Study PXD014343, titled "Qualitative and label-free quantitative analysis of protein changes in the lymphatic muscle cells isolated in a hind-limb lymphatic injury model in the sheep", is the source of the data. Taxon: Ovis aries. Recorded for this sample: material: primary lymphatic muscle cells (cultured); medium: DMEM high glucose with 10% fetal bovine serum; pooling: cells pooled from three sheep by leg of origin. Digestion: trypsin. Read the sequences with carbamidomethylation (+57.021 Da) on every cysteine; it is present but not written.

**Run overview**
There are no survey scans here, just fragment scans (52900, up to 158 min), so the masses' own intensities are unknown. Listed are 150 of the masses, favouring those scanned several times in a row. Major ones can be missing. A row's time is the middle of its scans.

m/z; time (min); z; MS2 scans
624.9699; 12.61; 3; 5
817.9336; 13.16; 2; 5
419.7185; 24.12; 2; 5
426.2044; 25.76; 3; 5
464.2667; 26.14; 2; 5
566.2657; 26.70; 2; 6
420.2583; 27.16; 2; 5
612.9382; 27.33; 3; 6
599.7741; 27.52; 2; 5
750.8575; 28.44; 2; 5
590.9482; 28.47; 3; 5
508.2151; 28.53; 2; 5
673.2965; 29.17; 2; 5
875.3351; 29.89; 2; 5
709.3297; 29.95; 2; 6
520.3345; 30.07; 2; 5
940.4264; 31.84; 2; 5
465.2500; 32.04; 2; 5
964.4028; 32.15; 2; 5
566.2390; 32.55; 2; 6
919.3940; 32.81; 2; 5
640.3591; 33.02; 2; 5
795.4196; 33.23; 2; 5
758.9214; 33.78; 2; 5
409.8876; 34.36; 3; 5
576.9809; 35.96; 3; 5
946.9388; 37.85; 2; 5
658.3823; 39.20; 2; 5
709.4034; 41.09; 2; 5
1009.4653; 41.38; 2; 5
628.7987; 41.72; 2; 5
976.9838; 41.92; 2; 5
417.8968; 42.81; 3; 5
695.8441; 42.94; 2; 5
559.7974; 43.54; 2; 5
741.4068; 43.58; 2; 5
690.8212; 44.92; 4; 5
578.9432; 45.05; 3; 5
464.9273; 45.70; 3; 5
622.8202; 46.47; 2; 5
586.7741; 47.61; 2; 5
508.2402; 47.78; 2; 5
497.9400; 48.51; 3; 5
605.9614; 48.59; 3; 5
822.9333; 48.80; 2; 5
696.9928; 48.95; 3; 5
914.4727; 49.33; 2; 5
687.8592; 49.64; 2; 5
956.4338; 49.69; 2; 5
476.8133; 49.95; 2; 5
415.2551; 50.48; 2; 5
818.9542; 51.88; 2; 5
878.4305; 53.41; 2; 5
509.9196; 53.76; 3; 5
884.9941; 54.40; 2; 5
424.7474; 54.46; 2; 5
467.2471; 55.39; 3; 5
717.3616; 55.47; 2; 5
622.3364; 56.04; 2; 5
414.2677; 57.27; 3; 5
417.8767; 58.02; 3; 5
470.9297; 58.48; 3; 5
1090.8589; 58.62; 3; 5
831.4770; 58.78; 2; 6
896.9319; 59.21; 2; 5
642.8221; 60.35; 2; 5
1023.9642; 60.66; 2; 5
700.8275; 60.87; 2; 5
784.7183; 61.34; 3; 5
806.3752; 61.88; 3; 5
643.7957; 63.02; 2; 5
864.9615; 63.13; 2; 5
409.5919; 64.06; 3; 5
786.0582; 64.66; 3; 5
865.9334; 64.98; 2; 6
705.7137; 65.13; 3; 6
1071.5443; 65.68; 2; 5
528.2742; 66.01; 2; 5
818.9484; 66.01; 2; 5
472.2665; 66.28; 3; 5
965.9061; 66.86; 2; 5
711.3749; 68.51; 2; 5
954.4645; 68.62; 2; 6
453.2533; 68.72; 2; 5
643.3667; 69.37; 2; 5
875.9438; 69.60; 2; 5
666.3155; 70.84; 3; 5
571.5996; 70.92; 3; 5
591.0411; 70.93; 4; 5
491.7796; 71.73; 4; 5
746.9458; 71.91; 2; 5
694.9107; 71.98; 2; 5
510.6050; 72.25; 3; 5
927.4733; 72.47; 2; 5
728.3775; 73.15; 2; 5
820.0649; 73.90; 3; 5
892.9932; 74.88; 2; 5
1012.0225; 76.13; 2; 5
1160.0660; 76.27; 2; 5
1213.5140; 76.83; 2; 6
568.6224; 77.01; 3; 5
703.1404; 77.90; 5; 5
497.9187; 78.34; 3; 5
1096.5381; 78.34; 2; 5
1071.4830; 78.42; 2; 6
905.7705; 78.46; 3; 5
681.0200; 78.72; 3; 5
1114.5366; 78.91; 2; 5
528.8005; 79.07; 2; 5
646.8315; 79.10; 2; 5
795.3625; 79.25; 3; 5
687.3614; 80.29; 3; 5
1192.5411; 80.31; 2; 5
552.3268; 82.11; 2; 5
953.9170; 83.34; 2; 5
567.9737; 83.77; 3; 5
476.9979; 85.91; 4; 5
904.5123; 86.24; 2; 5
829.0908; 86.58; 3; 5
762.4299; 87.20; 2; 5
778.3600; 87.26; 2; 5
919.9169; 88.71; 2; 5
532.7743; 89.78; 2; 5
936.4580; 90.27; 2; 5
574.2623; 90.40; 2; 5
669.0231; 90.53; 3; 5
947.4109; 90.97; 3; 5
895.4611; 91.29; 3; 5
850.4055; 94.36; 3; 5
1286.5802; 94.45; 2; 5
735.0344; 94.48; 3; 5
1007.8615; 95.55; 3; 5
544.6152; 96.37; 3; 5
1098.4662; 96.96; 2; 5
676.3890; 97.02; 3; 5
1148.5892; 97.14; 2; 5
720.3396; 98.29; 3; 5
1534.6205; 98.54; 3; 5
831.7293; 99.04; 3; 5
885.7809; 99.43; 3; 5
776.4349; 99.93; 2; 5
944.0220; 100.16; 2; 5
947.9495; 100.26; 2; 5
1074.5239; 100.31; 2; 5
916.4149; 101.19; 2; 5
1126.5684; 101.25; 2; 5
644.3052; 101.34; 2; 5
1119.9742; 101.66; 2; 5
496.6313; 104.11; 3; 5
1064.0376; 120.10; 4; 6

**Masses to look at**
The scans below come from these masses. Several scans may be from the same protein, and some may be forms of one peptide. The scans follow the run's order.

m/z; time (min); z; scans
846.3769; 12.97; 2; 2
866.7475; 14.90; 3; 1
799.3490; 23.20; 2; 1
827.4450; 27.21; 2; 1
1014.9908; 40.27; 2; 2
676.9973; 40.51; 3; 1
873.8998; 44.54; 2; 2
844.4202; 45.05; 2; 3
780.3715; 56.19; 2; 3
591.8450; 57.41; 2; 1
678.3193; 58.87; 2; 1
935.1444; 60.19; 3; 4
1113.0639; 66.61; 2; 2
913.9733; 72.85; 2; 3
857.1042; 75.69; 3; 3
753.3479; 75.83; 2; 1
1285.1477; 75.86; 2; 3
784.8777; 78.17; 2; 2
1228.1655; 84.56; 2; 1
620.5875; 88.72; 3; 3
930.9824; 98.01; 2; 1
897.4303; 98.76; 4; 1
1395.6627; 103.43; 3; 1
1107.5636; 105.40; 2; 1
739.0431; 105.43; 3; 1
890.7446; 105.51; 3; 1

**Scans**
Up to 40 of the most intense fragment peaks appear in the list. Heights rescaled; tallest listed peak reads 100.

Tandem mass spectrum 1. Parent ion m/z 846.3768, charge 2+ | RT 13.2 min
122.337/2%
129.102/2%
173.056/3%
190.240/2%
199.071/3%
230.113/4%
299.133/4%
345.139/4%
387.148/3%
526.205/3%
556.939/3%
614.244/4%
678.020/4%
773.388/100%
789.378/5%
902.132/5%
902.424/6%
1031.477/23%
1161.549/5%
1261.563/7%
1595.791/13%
Plausible peptides:
  DGATSTQEEPGGGAASTR (prob. 90%)
From: Tankyrase 1 binding protein 1 (TNKS1BP1, A0AC11DAG2)
Identified fragments:
  773.39 y9
  902.42 y10 +E
  1031.48 y11 +E
  173.06 b2 +DG
  345.14 b4 +AT
  230.11 TQ internal
  387.15 QEE internal

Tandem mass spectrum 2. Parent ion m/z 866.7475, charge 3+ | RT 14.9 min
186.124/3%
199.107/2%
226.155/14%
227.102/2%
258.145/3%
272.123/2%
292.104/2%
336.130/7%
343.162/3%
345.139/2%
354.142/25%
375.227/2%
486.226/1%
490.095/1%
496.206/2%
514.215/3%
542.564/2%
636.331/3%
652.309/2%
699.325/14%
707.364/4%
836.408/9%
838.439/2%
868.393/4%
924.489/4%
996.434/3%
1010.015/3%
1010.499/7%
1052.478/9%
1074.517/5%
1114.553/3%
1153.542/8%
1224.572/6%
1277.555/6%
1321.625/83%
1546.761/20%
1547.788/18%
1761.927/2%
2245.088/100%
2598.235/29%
Plausible peptides:
  TDHPETGEGKPKPATSEEASSTSVR (prob. 90%)
From: MICOS complex subunit MIC60 (JEQ12_013876, A0A836D7A8)
Identified fragments:
  636.33 y6
  707.36 y7 +A
  836.41 y8 +E
  1153.54 y11 +TSE
  1224.57 y12 +A
  1321.63 y13 +P
  1010.02 y20^2
  1074.52 y21^2 +E
  2245.09 y22 +P
  354.14 b3 +TDH
  1052.48 b10
  1546.76 b15
  652.31 y13-H2O^2
  1114.55 y22-NH3^2
  336.13 b3-H2O
  2598.24 precursor
  186.12 GK internal
  199.11 PE-CO internal
  226.16 KP internal
  227.10 PE internal
  345.14 TGEG internal
  514.22 PETGE internal

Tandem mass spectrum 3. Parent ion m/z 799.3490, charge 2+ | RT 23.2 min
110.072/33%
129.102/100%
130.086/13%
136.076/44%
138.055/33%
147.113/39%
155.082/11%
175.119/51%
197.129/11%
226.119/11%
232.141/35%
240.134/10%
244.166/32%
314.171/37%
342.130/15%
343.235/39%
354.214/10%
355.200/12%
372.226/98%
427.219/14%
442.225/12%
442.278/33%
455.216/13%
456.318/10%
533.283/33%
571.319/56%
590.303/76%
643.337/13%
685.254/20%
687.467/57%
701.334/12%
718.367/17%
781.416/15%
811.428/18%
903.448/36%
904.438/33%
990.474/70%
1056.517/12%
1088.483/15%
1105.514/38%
Plausible peptides:
  YGGSQDSGQQGPGFGR (prob. 90%)
From: Tankyrase 1 binding protein 1 (TNKS1BP1, A0AC11DAG2)
Identified fragments:
  175.12 y1 +R
  232.14 y2 +G
  533.28 y5 +PGF
  590.30 y6 +G
  718.37 y7 +Q
  903.45 y9 +GQ
  990.47 y10 +S
  1105.51 y11 +D
  701.33 y7-NH3
  1088.48 y11-NH3
  136.08 Imm-Y

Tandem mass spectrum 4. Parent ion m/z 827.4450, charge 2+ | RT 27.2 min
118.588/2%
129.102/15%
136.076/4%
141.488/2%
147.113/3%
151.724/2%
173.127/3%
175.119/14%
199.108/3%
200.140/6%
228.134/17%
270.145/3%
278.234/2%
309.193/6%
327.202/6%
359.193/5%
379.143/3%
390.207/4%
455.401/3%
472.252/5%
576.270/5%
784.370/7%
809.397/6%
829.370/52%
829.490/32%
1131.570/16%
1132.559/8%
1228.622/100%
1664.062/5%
Plausible peptides:
  QVVVPPHLAHGESGAR (prob. 99%)
From: peptidylprolyl isomerase (JEQ12_002755, A0A836CXT9)
Identified fragments:
  175.12 y1 +R
  390.21 y4 +SGA
  576.27 y6 +GE
  784.37 y8 +AH
  1131.57 y11 +PHL
  1228.62 y12 +P
  228.13 b2 +QV
  327.20 b3 +V
  309.19 b3-H2O
  200.14 a2

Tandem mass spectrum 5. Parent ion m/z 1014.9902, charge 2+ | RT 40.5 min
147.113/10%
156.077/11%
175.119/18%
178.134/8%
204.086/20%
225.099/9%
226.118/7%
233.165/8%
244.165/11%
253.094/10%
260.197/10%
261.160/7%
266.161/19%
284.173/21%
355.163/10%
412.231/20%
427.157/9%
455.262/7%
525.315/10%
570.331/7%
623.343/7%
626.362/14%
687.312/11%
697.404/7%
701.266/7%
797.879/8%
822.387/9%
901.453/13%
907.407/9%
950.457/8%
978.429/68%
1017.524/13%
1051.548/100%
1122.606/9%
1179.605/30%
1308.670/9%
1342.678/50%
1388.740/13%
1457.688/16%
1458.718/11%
Plausible peptides:
  LFSSHDYGAPQEATLGAHK (prob. 99%)
From: peptidylprolyl isomerase (JEQ12_002755, A0A836CXT9)
Identified fragments:
  147.11 y1 +K
  284.17 y2 +H
  412.23 y4 +GA
  525.32 y5 +L
  626.36 y6 +T
  697.40 y7 +A
  1051.55 y10 +PQE
  1122.61 y11 +A
  1179.61 y12 +G
  1342.68 y13 +Y
  1457.69 y14 +D
  797.88 y15^2 +H
  261.16 b2 +LF
  687.31 b6
  907.41 b8 +YG
  978.43 b9 +A
  266.16 y2-H2O
  233.17 a2
  225.10 SH internal
  226.12 PQ internal
  253.09 HD internal
  355.16 PQE internal
  427.16 SSHD internal

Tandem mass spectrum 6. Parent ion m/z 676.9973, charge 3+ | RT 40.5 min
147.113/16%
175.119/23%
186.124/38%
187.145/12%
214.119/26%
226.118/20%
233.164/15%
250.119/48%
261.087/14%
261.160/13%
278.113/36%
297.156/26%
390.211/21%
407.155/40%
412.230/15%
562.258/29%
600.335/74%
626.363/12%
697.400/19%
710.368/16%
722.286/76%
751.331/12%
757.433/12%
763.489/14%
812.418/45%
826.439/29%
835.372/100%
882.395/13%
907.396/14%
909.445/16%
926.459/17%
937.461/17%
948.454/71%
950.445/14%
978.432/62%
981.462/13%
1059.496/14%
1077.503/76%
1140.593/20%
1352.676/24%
The same neutral mass as scan 5, at another charge and at about the same time. The peaks in common include that scan's b2, b8, b9, y1, y4, y6 and y7.
Plausible peptides:
  LFSSHDYGAPQEATLGAHK (prob. 90%)
From: peptidylprolyl isomerase (JEQ12_002755, A0A836CXT9)
Identified fragments:
  147.11 y1 +K
  412.23 y4 +GAH
  626.36 y6 +TL
  697.40 y7 +A
  826.44 y8 +E
  261.16 b2 +LF
  907.40 b8
  978.43 b9 +A
  233.16 a2
Apparently also in the isolation window: NYELLCGDNTR, 2+, precursor 677.80. Ions: y1 175.12, b2 278.11, y3 390.21, b3 407.16, y5 562.26, y6 722.29, y7 835.37, y8 948.45, y9 1077.50

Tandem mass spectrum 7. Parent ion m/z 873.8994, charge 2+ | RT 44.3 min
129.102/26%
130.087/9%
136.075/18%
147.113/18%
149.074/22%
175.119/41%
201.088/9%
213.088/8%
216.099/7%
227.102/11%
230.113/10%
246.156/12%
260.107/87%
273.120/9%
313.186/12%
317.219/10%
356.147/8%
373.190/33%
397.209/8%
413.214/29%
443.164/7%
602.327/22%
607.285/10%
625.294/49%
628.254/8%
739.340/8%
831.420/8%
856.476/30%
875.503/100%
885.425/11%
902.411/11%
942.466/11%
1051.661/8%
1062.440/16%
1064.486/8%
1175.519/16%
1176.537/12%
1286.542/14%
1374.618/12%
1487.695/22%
Plausible peptides:
  MQLAQLCYNPDHEK (prob. 99%)
From: Glutathione S-transferase mu 3 (GSTM3, A0AC11B7L1)
Identified fragments:
  147.11 y1 +K
  413.21 y3 +HE
  625.29 y5 +PD
  739.34 y6 +N
  902.41 y7 +Y
  1062.44 y8 +C
  1175.52 y9 +L
  1374.62 y11 +AQ
  1487.70 y12 +L
  260.11 b2 +MQ
  373.19 b3 +L
  129.10 y1-H2O
  130.09 y1-NH3
  607.29 y5-H2O
  1286.54 y10-NH3
  213.09 PD internal
  313.19 QLA internal
  136.08 Imm-Y

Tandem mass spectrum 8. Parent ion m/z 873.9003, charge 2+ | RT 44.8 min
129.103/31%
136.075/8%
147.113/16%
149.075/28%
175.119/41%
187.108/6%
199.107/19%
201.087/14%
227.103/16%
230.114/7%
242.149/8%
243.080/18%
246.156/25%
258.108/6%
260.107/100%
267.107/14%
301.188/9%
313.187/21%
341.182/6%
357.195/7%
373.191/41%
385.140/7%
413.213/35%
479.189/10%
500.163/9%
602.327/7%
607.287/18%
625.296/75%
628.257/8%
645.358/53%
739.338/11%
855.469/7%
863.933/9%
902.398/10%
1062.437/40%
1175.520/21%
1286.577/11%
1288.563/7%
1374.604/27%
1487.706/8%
Same precursor as scan 7 and at about the same time. Shared peaks include scan 7's y3, y5, y6, y7, y8, y9, y11 and y12.
Plausible peptides:
  MQLAQLCYNPDHEK (prob. 99%)
From: Glutathione S-transferase mu 3 (GSTM3, A0AC11B7L1)
Identified fragments:
  147.11 y1 +K
  413.21 y3 +HE
  625.30 y5 +PD
  739.34 y6 +N
  902.40 y7 +Y
  1062.44 y8 +C
  1175.52 y9 +L
  1374.60 y11 +AQ
  1487.71 y12 +L
  260.11 b2 +MQ
  373.19 b3 +L
  129.10 y1-H2O
  607.29 y5-H2O
  243.08 b2-NH3
  242.15 QL internal
  267.11 HE internal
  313.19 QLA internal
  479.19 PDHE internal
  136.08 Imm-Y

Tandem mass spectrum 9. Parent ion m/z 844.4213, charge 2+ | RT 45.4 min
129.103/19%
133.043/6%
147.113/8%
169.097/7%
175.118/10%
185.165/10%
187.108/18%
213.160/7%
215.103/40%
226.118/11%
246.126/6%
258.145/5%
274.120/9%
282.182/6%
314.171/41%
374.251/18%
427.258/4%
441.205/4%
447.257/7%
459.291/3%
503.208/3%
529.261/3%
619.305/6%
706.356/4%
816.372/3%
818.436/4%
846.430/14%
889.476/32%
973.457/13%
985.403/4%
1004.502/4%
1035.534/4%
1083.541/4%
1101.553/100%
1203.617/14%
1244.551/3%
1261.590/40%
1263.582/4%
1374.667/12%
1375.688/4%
Plausible peptides:
  DVVICPDASLEDARK (prob. 99%)
From: Parkinsonism associated deglycase (PARK7, A0AC11EVT1)
Identified fragments:
  147.11 y1 +K
  374.25 y3 +AR
  818.44 y7
  889.48 y8 +A
  1004.50 y9 +D
  1101.55 y10 +P
  1261.59 y11 +C
  1374.67 y12 +I
  215.10 b2 +DV
  314.17 b3 +V
  427.26 b4 +I
  129.10 y1-H2O
  1083.54 y10-H2O
  1244.55 y11-NH3
  187.11 a2
  185.17 VI-CO internal
  213.16 VI internal
  246.13 IC-CO internal
  274.12 IC internal
  133.04 Imm-C(cam)

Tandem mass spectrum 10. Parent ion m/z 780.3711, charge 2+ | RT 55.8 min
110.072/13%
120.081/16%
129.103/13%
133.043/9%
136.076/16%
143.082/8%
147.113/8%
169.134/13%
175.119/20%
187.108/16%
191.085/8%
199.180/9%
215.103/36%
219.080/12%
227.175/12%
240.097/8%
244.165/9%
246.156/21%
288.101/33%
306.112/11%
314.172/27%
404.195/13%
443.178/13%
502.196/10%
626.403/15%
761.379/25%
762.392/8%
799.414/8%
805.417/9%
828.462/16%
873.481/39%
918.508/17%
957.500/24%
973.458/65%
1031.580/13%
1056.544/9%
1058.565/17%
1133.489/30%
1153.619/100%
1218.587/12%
Relative to scan 9, the neutral mass is about 128.10 Da lighter. Shared peaks include scan 9's b2 and b3. Moved by the same mass: that scan's y3 to 246.16 (y2 here), y8 to 761.38 (y7 here), y10 to 973.46 (y9 here), y11 to 1133.49 (y10 here).
Plausible peptides:
  DVVICPDASLEDAR (prob. 99%)
From: Parkinsonism associated deglycase (PARK7, A0AC11EVT1)
Identified fragments:
  175.12 y1 +R
  246.16 y2 +A
  761.38 y7
  973.46 y9 +PD
  1133.49 y10 +C
  215.10 b2 +DV
  314.17 b3 +V
  187.11 a2
  133.04 Imm-C(cam)

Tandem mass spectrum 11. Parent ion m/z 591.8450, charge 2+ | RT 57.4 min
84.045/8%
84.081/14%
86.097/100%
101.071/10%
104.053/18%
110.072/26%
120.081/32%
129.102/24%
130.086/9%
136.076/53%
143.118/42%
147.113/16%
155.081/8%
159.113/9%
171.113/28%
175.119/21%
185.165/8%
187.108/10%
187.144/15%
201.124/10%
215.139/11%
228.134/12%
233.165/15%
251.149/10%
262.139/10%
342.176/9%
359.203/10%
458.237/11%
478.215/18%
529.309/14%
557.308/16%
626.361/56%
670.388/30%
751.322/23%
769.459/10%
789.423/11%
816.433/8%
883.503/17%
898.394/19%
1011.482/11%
Plausible peptides:
  SVINVIVPEGR (prob. 99%)
From: Matrix remodeling associated 8 (MXRA8, A0AC11EKN7)
Identified fragments:
  175.12 y1 +R
  458.24 y4 +PEG
  557.31 y5 +V
  670.39 y6 +I
  769.46 y7 +V
  883.50 y8 +N
  187.11 b2 +SV
  159.11 a2
  84.05 Imm-E-H2O
  86.10 Imm-L/I

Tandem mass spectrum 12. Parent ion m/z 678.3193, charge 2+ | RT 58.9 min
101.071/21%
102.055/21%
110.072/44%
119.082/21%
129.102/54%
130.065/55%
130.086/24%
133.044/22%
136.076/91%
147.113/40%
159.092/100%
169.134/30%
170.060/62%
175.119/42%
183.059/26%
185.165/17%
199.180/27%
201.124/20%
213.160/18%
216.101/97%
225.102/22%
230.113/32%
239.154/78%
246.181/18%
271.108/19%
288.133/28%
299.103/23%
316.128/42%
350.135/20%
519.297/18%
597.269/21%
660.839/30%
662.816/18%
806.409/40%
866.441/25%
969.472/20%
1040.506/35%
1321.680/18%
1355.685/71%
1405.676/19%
Plausible peptides:
  WEAYDATCLVK (prob. 99%)
From: Esterase D (ESD, A0AC11CV93)
Identified fragments:
  147.11 y1 +K
  246.18 y2 +V
  519.30 y4 +CL
  806.41 y7 +DAT
  969.47 y8 +Y
  1040.51 y9 +A
  316.13 b2 +WE
  129.10 y1-H2O
  130.09 y1-NH3
  288.13 a2
  350.14 AYD internal
  102.06 Imm-E
  133.04 Imm-C(cam)
  136.08 Imm-Y
  159.09 Imm-W

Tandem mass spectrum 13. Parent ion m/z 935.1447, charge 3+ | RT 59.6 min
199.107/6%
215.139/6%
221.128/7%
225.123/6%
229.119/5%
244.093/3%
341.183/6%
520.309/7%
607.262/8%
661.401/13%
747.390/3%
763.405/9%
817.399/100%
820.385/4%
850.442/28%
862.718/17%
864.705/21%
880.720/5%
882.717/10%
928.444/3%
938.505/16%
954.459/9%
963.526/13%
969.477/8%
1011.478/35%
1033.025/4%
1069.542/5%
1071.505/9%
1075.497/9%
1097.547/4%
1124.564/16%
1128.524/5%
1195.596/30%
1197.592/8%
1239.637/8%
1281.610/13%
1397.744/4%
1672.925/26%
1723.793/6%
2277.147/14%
Plausible peptides:
  ELGLNPDKVNTEGGAIALGHPLGASGCR (prob. 90%)
From: Uncharacterized protein (JEQ12_018983, A0A6P7EDZ0)
Identified fragments:
  607.26 y6
  817.40 y8 +PL
  954.46 y9 +H
  1011.48 y10 +G
  1124.56 y11 +L
  1195.60 y12 +A
  747.39 y16^2
  1033.03 y21^2
  2277.15 y23 +PD
  225.12 b2-H2O
  850.44 b8-NH3
  215.14 a2
  244.09 EGG internal
  341.18 PDK internal

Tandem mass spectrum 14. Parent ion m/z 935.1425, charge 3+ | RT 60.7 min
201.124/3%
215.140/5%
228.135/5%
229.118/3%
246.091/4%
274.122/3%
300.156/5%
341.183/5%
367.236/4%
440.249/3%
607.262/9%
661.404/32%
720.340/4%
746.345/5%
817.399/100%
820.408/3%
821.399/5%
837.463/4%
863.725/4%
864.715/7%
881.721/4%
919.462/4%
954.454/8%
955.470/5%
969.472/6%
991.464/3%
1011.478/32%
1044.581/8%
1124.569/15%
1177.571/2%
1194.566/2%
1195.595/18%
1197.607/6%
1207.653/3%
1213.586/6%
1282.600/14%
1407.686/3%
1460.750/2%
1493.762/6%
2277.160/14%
The same precursor as scan 13. Shared peaks include scan 13's y6, y8, y9, y10, y11, y12 and y23.
Plausible peptides:
  ELGLNPDKVNTEGGAIALGHPLGASGCR (prob. 90%)
From: Uncharacterized protein (JEQ12_018983, A0A6P7EDZ0)
Identified fragments:
  607.26 y6
  720.34 y7 +L
  817.40 y8 +P
  954.45 y9 +H
  1011.48 y10 +G
  1124.57 y11 +L
  1195.60 y12 +A
  1493.76 y16
  919.46 y19^2 +NTE
  2277.16 y23
  300.16 b3 +ELG
  1177.57 y12-H2O
  1407.69 b14-NH3
  1197.61 b25-H2O^2
  215.14 a2
  228.14 LN internal
  341.18 PDK internal
  440.25 PDKV internal

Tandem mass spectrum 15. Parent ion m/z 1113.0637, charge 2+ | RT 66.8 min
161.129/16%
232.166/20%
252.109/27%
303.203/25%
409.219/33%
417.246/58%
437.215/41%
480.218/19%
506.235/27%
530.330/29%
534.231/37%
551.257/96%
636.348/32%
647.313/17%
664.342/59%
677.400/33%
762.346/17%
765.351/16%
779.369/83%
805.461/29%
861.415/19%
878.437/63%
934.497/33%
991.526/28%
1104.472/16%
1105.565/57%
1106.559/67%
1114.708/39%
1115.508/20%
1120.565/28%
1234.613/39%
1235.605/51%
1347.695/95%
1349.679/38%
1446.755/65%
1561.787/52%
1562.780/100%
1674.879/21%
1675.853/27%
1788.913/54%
Plausible peptides:
  GSSYREGLTPVLSLLTECSR (prob. 60%)
From: RIC8 guanine nucleotide exchange factor B (RIC8B, A0AC11C1W0), if the peptide is right
Identified fragments:
  765.35 y6
  878.44 y7 +L
  551.26 b5
  1347.70 b13
  1674.88 b16 +LLT
  861.42 y7-NH3
  534.23 b5-NH3
  506.24 YREG internal

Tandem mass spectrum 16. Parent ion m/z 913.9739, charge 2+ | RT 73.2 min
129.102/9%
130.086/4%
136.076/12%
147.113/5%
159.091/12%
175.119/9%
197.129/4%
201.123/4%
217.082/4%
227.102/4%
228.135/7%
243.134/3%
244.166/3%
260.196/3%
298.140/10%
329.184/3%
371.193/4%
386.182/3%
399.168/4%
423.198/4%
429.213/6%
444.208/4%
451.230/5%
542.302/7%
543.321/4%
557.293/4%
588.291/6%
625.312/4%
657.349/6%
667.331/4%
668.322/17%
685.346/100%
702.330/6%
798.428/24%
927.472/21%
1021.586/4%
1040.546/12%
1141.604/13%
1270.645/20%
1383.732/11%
Plausible peptides:
  DTVQLETLELPPGCVR (prob. 99%)
From: peptidylprolyl isomerase (JEQ12_002755, A0A836CXT9)
Identified fragments:
  175.12 y1 +R
  588.29 y5
  685.35 y6 +P
  798.43 y7 +L
  927.47 y8 +E
  1141.60 y10 +TL
  1270.65 y11 +E
  1383.73 y12 +L
  217.08 b2 +DT
  444.21 b4 +VQ
  557.29 b5 +L
  298.14 b3-H2O
  668.32 b6-H2O
  201.12 TV internal
  228.14 VQ internal
  243.13 LE internal
  329.18 TVQ internal
  371.19 QLE internal

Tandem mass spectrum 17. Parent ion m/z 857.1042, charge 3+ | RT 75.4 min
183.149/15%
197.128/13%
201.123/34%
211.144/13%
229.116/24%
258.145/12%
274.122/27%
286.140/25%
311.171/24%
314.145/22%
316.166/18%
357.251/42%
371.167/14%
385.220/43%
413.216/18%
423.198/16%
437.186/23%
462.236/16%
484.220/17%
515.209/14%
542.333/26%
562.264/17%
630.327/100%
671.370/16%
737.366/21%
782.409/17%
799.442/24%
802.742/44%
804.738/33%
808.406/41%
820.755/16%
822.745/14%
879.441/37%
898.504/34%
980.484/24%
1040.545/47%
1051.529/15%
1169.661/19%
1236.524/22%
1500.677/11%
Plausible peptides:
  AGGAGVPAFYTSTGYGTLVQEGGAPIK (prob. 90%)
From: 3-oxoacid CoA-transferase 1 (OXCT1, A0AC11D224)
Identified fragments:
  357.25 y3 +PIK
  542.33 y6 +GGA
  671.37 y7 +E
  799.44 y8 +Q
  898.50 y9 +V
  1169.66 y12 +GTL
  314.15 b5
  413.22 b6 +V
  782.41 y8-NH3
  385.22 a6
  316.17 PAF internal
Apparently also in the isolation window: LCYVALDFEQEM(ox)ATAASSSSLEK, 3+, precursor 856.06. Ions: b2 274.12, b3 437.19, y7 737.37, y8 808.41, y9 879.44, y11 1051.53

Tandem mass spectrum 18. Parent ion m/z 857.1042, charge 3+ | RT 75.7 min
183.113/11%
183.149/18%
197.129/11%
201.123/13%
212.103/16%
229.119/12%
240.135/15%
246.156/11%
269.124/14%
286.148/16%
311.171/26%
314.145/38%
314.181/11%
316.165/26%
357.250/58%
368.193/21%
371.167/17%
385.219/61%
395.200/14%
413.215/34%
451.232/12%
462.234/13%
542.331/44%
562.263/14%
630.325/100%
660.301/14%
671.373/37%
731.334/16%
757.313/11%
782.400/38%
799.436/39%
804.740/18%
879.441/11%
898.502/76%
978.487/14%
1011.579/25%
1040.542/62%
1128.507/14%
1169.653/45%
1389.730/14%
The same precursor as scan 17 and at about the same time. Recurring here: scan 17's b5, b6, y3, y6, y7, y8, y9 and y12.
Plausible peptides:
  AGGAGVPAFYTSTGYGTLVQEGGAPIK (prob. 90%)
From: 3-oxoacid CoA-transferase 1 (OXCT1, A0AC11D224)
Identified fragments:
  357.25 y3 +PIK
  542.33 y6 +GGA
  671.37 y7 +E
  799.44 y8 +Q
  898.50 y9 +V
  1011.58 y10 +L
  1169.65 y12 +GT
  1389.73 y14 +GY
  314.15 b5
  413.22 b6 +V
  782.40 y8-NH3
  395.20 b6-H2O
  385.22 a6
  197.13 VP internal
  316.17 PAF internal

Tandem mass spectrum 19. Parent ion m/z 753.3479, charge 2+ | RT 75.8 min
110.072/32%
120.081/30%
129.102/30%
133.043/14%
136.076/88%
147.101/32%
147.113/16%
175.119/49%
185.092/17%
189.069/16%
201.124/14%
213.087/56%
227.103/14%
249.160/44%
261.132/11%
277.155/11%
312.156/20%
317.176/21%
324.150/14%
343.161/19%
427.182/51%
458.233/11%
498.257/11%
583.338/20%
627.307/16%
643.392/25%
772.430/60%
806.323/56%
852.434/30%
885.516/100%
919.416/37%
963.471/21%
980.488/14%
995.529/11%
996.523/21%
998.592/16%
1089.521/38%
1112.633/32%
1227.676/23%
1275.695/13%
Plausible peptides:
  GMDLGLLGMCPGER (prob. 90%)
From: peptidylprolyl isomerase (JEQ12_002755, A0A836CXT9)
Identified fragments:
  175.12 y1 +R
  458.23 y4 +PGE
  806.32 y7 +GMC
  919.42 y8 +L
  1089.52 y10 +GL
  189.07 b2 +GM
  133.04 Imm-C(cam)

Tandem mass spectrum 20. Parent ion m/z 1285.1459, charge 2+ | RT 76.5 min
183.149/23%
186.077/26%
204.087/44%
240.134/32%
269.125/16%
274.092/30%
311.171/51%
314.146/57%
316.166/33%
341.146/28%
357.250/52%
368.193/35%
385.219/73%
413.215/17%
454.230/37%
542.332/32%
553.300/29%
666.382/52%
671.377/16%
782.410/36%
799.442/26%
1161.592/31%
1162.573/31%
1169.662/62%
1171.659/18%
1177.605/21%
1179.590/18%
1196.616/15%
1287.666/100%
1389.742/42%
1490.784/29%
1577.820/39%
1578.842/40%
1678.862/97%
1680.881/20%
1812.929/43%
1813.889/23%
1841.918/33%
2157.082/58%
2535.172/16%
The same neutral mass as scan 17, at another charge. The peaks in common include scan 17's b5, b6, y3, y6, y7, y8 and y12.
Plausible peptides:
  AGGAGVPAFYTSTGYGTLVQEGGAPIK (prob. 90%)
From: 3-oxoacid CoA-transferase 1 (OXCT1, A0AC11D224)
Identified fragments:
  357.25 y3 +PIK
  542.33 y6 +GGA
  671.38 y7 +E
  799.44 y8 +Q
  1169.66 y12
  1389.74 y14 +GY
  1490.78 y15 +T
  1577.82 y16 +S
  1678.86 y17 +T
  1841.92 y18 +Y
  2157.08 y21 +PAF
  314.15 b5
  413.22 b6 +V
  782.41 y8-NH3
  1162.57 b13-H2O
  385.22 a6
  316.17 PAF internal

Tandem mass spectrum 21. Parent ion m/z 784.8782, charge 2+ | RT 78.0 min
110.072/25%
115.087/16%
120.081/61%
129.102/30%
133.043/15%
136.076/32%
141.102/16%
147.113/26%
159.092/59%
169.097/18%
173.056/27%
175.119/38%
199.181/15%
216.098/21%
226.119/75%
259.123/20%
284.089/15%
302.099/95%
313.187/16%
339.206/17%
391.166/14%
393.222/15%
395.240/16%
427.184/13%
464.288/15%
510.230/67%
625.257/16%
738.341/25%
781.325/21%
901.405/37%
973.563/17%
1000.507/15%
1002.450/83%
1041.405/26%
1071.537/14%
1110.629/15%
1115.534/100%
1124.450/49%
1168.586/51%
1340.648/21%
Plausible peptides:
  DGEVPAEEFSTFIK (prob. 90%)
From: peptidylprolyl isomerase (JEQ12_002755, A0A836CXT9)
Identified fragments:
  147.11 y1 +K
  1000.51 y8
  1071.54 y9 +A
  1168.59 y10 +P
  173.06 b2 +DG
  302.10 b3 +E
  129.10 y1-H2O
  284.09 b3-H2O
  427.18 PAEE internal
  120.08 Imm-F

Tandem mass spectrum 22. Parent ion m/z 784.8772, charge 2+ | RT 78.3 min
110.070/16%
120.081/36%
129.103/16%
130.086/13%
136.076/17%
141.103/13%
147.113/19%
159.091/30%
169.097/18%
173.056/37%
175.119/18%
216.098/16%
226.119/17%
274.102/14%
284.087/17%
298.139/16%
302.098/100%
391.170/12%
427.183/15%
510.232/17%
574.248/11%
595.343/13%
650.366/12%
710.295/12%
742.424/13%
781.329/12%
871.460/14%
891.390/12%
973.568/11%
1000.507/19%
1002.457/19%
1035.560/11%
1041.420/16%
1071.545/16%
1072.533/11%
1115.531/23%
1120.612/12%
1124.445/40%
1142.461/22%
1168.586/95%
The same precursor as scan 21 and at about the same time. Recurring here: scan 21's b2, b3, y1, y8, y9 and y10.
Plausible peptides:
  DGEVPAEEFSTFIK (prob. 99%)
From: peptidylprolyl isomerase (JEQ12_002755, A0A836CXT9)
Identified fragments:
  147.11 y1 +K
  595.34 y5
  742.42 y6 +F
  871.46 y7 +E
  1000.51 y8 +E
  1071.55 y9 +A
  1168.59 y10 +P
  173.06 b2 +DG
  302.10 b3 +E
  129.10 y1-H2O
  130.09 y1-NH3
  284.09 b3-H2O
  274.10 a3
  141.10 PA-CO internal
  169.10 PA internal
  298.14 PAE internal
  427.18 PAEE internal
  574.25 PAEEF internal
  120.08 Imm-F

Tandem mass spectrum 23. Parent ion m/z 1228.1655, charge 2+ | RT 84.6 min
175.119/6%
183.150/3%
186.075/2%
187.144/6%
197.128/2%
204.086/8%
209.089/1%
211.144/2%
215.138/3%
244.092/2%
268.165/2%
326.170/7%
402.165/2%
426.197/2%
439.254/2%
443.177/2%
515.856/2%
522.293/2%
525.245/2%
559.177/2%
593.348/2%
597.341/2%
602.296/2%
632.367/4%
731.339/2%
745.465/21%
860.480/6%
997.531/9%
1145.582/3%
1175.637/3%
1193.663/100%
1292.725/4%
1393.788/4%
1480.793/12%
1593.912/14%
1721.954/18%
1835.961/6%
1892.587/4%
Plausible peptides:
  TIIGSFN(deam)GALSTVPVHDLGSTVIR (prob. 90%)
From: Uncharacterized protein (JEQ12_018983, A0A6P7EDZ0)
Identified fragments:
  175.12 y1 +R
  632.37 y6
  745.47 y7 +L
  860.48 y8 +D
  997.53 y9 +H
  1193.66 y11 +PV
  1292.73 y12 +V
  1393.79 y13 +T
  1480.79 y14 +S
  1593.91 y15 +L
  1721.95 y17 +GA
  215.14 b2 +TI
  1175.64 y11-H2O
  197.13 b2-H2O
  1145.58 b12-H2O
  187.14 a2
  244.09 N(deam)GA internal

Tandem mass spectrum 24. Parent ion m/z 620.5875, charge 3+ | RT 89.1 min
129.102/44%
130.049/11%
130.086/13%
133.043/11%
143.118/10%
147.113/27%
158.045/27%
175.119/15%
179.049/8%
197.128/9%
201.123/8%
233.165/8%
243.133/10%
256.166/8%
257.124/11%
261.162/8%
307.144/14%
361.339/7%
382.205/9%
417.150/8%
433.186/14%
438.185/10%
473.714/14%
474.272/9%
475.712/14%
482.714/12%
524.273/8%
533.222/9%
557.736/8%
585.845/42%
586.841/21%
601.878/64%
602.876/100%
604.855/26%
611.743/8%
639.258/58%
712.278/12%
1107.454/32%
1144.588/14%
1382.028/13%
Plausible peptides: no reliable match

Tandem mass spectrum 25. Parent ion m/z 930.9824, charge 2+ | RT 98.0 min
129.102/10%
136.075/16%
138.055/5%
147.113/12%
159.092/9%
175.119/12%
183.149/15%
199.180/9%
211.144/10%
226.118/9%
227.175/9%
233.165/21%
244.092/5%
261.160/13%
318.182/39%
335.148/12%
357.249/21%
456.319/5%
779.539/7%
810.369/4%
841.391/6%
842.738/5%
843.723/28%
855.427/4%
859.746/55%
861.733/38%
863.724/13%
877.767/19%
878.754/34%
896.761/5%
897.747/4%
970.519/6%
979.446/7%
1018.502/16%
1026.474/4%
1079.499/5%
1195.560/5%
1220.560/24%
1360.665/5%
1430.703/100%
Plausible peptides:
  LFGLPLSDYYAYSPVR (prob. 90%)
From: Hexose-6-phosphate dehydrogenase/glucose 1-dehydrogenase (H6PD, A0AC11C3X9)
Identified fragments:
  175.12 y1 +R
  1018.50 y8
  1220.56 y10 +SD
  1430.70 y12 +PL
  261.16 b2 +LF
  318.18 b3 +G
  233.17 a2
  136.08 Imm-Y

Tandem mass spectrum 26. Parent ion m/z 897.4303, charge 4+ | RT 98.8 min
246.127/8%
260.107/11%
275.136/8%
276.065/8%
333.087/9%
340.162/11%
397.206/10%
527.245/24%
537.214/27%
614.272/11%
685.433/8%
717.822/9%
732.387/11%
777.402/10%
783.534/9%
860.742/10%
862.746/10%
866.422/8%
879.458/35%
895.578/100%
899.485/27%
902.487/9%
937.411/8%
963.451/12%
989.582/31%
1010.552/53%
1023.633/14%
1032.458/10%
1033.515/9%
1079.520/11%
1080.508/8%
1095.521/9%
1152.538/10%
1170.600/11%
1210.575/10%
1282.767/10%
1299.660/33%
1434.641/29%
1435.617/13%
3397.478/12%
Plausible peptides:
  VGEKPLADSILCDGLTDAFHNYHMGITAENVAK (prob. 60%)
From: Uncharacterized protein (JEQ12_018983, A0A6P7EDZ0), if the peptide is right
Identified fragments:
  732.39 y7
  902.49 y9 +GI
  1033.52 y10 +M
  1170.60 y11 +H
  866.42 y15^2
  1152.54 y21^2
  1010.55 b10
  397.21 b4-NH3
  879.46 b9-H2O
  333.09 CDG internal

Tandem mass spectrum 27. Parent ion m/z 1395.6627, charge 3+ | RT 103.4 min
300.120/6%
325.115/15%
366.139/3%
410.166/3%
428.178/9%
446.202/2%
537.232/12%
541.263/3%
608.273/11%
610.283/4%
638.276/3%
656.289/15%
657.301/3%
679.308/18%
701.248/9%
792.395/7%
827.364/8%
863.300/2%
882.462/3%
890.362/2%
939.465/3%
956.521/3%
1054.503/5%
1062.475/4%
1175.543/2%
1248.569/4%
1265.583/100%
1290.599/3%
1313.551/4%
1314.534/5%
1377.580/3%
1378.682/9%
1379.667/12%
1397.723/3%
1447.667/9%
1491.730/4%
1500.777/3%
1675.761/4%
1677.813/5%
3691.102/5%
Plausible peptides:
  SYPDSQLDILIDQGKEDEFLSDGQLLPDNFIAACTEK (prob. 60%)
From: Esterase D (ESD, A0AC11CV93), if the peptide is right
Identified fragments:
  537.23 y4
  608.27 y5 +A
  679.31 y6 +A
  792.40 y7 +I
  939.47 y8 +F
  1265.58 y11 +PDN
  1378.68 y12 +L
  1491.73 y13 +L
  1248.57 y11-NH3
  300.12 PDS internal
  428.18 PDSQ internal
  541.26 PDSQL internal
  656.29 PDSQLD internal

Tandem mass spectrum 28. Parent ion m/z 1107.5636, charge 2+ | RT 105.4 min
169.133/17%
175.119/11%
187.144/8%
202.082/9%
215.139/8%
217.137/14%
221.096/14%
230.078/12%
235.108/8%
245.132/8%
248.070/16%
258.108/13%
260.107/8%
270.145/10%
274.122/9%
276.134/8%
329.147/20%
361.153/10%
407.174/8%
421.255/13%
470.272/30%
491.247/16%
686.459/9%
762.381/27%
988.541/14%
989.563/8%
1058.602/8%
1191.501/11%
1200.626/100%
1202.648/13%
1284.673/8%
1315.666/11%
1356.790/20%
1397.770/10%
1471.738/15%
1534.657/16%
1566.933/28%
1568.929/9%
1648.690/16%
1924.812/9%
Plausible peptides:
  NDVLDALGVDPDLLPEDFVR as its M+2 isotope (prob. 90%)
From: SUMO1 activating enzyme subunit 1 (SAE1, A0AC11DG21)
Identified fragments:
  175.12 y1 +R
  421.26 y3 +FV
  762.38 y6 +PED
  988.54 y8 +LL
  1200.63 y10 +PD
  1315.67 y11 +D
  1471.74 y13 +GV
  230.08 b2 +ND
  329.15 b3 +V
  202.08 a2

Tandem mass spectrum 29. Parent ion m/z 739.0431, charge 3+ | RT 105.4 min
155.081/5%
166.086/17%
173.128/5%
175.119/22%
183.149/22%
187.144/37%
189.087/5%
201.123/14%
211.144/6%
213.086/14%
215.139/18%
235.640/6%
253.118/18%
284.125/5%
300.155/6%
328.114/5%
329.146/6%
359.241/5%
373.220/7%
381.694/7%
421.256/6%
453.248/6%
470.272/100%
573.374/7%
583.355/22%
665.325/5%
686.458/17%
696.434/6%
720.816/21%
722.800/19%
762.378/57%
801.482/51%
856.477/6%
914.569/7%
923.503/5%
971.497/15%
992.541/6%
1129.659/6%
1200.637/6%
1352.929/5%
Plausible peptides:
  NDVLDALGVDPDLLPEDFVR as its M+3 isotope (prob. 90%)
From: SUMO1 activating enzyme subunit 1 (SAE1, A0AC11DG21)
Identified fragments:
  175.12 y1 +R
  421.26 y3 +FV
  665.33 y5 +ED
  762.38 y6 +P
  381.69 y6^2
  1200.64 y10
  329.15 b3 +NDV
Apparently also in the isolation window: DGNASGTTLLEALDCILPPTR, 3+, precursor 738.71. Ions: y3 373.22, y4 470.27, y5 583.36, y7 856.48, y8 971.50

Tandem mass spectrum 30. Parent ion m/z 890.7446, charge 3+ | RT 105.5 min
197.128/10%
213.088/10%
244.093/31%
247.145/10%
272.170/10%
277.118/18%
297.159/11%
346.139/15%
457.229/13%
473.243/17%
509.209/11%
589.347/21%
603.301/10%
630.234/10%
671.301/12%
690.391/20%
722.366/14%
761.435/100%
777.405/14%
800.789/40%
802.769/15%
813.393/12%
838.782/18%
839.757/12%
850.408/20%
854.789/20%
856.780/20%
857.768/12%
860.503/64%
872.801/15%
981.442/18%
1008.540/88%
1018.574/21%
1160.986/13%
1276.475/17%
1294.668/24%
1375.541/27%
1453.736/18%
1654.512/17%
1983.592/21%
Plausible peptides:
  YSYHSDSN(deam)GTYVFESAVATVMALR as its M+1 isotope (prob. 90%)
From: Alanyl-tRNA synthetase 1 (AARS1, A0AC11BXM3)
Identified fragments:
  589.35 y5
  690.39 y6 +T
  761.44 y7 +A
  860.50 y8 +V
  1018.57 y10 +SA
  1294.67 y12 +FE
  1276.48 b11
  1375.54 b12 +V
  630.23 b11-NH3^2

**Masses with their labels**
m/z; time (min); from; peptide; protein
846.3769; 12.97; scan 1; DGATSTQEEPGGGAASTR; TNKS1BP1
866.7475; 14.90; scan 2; TDHPETGEGKPKPATSEEASSTSVR; MICOS complex subunit MIC60 (A0A836D7A8)
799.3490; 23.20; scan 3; YGGSQDSGQQGPGFGR; TNKS1BP1
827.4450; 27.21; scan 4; QVVVPPHLAHGESGAR; peptidylprolyl isomerase (A0A836CXT9)
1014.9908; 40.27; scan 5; LFSSHDYGAPQEATLGAHK; peptidylprolyl isomerase (A0A836CXT9)
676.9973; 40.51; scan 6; LFSSHDYGAPQEATLGAHK; peptidylprolyl isomerase (A0A836CXT9)
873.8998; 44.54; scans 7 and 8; MQLAQLCYNPDHEK; GSTM3
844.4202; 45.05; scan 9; DVVICPDASLEDARK; PARK7
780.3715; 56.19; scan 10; DVVICPDASLEDAR; PARK7
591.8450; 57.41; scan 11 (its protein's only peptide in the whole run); SVINVIVPEGR; MXRA8 (rests on one peptide)
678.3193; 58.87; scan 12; WEAYDATCLVK; ESD
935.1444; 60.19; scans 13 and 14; ELGLNPDKVNTEGGAIALGHPLGASGCR; Uncharacterized protein (A0A6P7EDZ0)
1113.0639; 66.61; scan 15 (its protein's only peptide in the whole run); GSSYREGLTPVLSLLTECSR (uncertain); RIC8B, if the peptide is right (rests on one peptide)
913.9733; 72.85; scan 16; DTVQLETLELPPGCVR; peptidylprolyl isomerase (A0A836CXT9)
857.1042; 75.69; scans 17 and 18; AGGAGVPAFYTSTGYGTLVQEGGAPIK; OXCT1
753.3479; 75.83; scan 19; GMDLGLLGMCPGER; peptidylprolyl isomerase (A0A836CXT9)
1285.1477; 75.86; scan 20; AGGAGVPAFYTSTGYGTLVQEGGAPIK; OXCT1
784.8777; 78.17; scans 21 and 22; DGEVPAEEFSTFIK; peptidylprolyl isomerase (A0A836CXT9)
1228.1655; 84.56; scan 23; TIIGSFN(deam)GALSTVPVHDLGSTVIR; Uncharacterized protein (A0A6P7EDZ0)
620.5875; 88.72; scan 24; unlabelled; -
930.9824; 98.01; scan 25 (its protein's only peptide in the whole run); LFGLPLSDYYAYSPVR; H6PD (rests on one peptide)
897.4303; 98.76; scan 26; VGEKPLADSILCDGLTDAFHNYHMGITAENVAK (uncertain); Uncharacterized protein (A0A6P7EDZ0), if the peptide is right
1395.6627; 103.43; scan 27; SYPDSQLDILIDQGKEDEFLSDGQLLPDNFIAACTEK (uncertain); ESD, if the peptide is right
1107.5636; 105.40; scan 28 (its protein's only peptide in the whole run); NDVLDALGVDPDLLPEDFVR as its M+2 isotope; SAE1 (rests on one peptide)
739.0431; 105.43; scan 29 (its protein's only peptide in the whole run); NDVLDALGVDPDLLPEDFVR as its M+3 isotope; SAE1 (rests on one peptide)
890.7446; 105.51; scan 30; YSYHSDSN(deam)GTYVFESAVATVMALR as its M+1 isotope; AARS1

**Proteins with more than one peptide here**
- Scans 1 and 3: 2 peptides of Tankyrase 1 binding protein 1 (TNKS1BP1, A0AC11DAG2). These scans cover residues 545-562 and 1052-1067 of its 1786 residues.
- Scans 4, 5, 6, 16, 19, 21 and 22: 5 peptides of peptidylprolyl isomerase (JEQ12_002755, A0A836CXT9). These scans cover residues 215-228, 268-283, 418-436, 455-470 and 516-529 of its 584 residues.
- Scans 9 and 10: 2 peptides of Parkinsonism associated deglycase (PARK7, A0AC11EVT1). These scans cover residues 64-78 of its 204 residues.
- Scans 13, 14 and 23: 2 peptides of Uncharacterized protein (JEQ12_018983, A0A6P7EDZ0). These scans cover residues 16-39 and 334-361 of its 397 residues. Scan 26 may belong here too.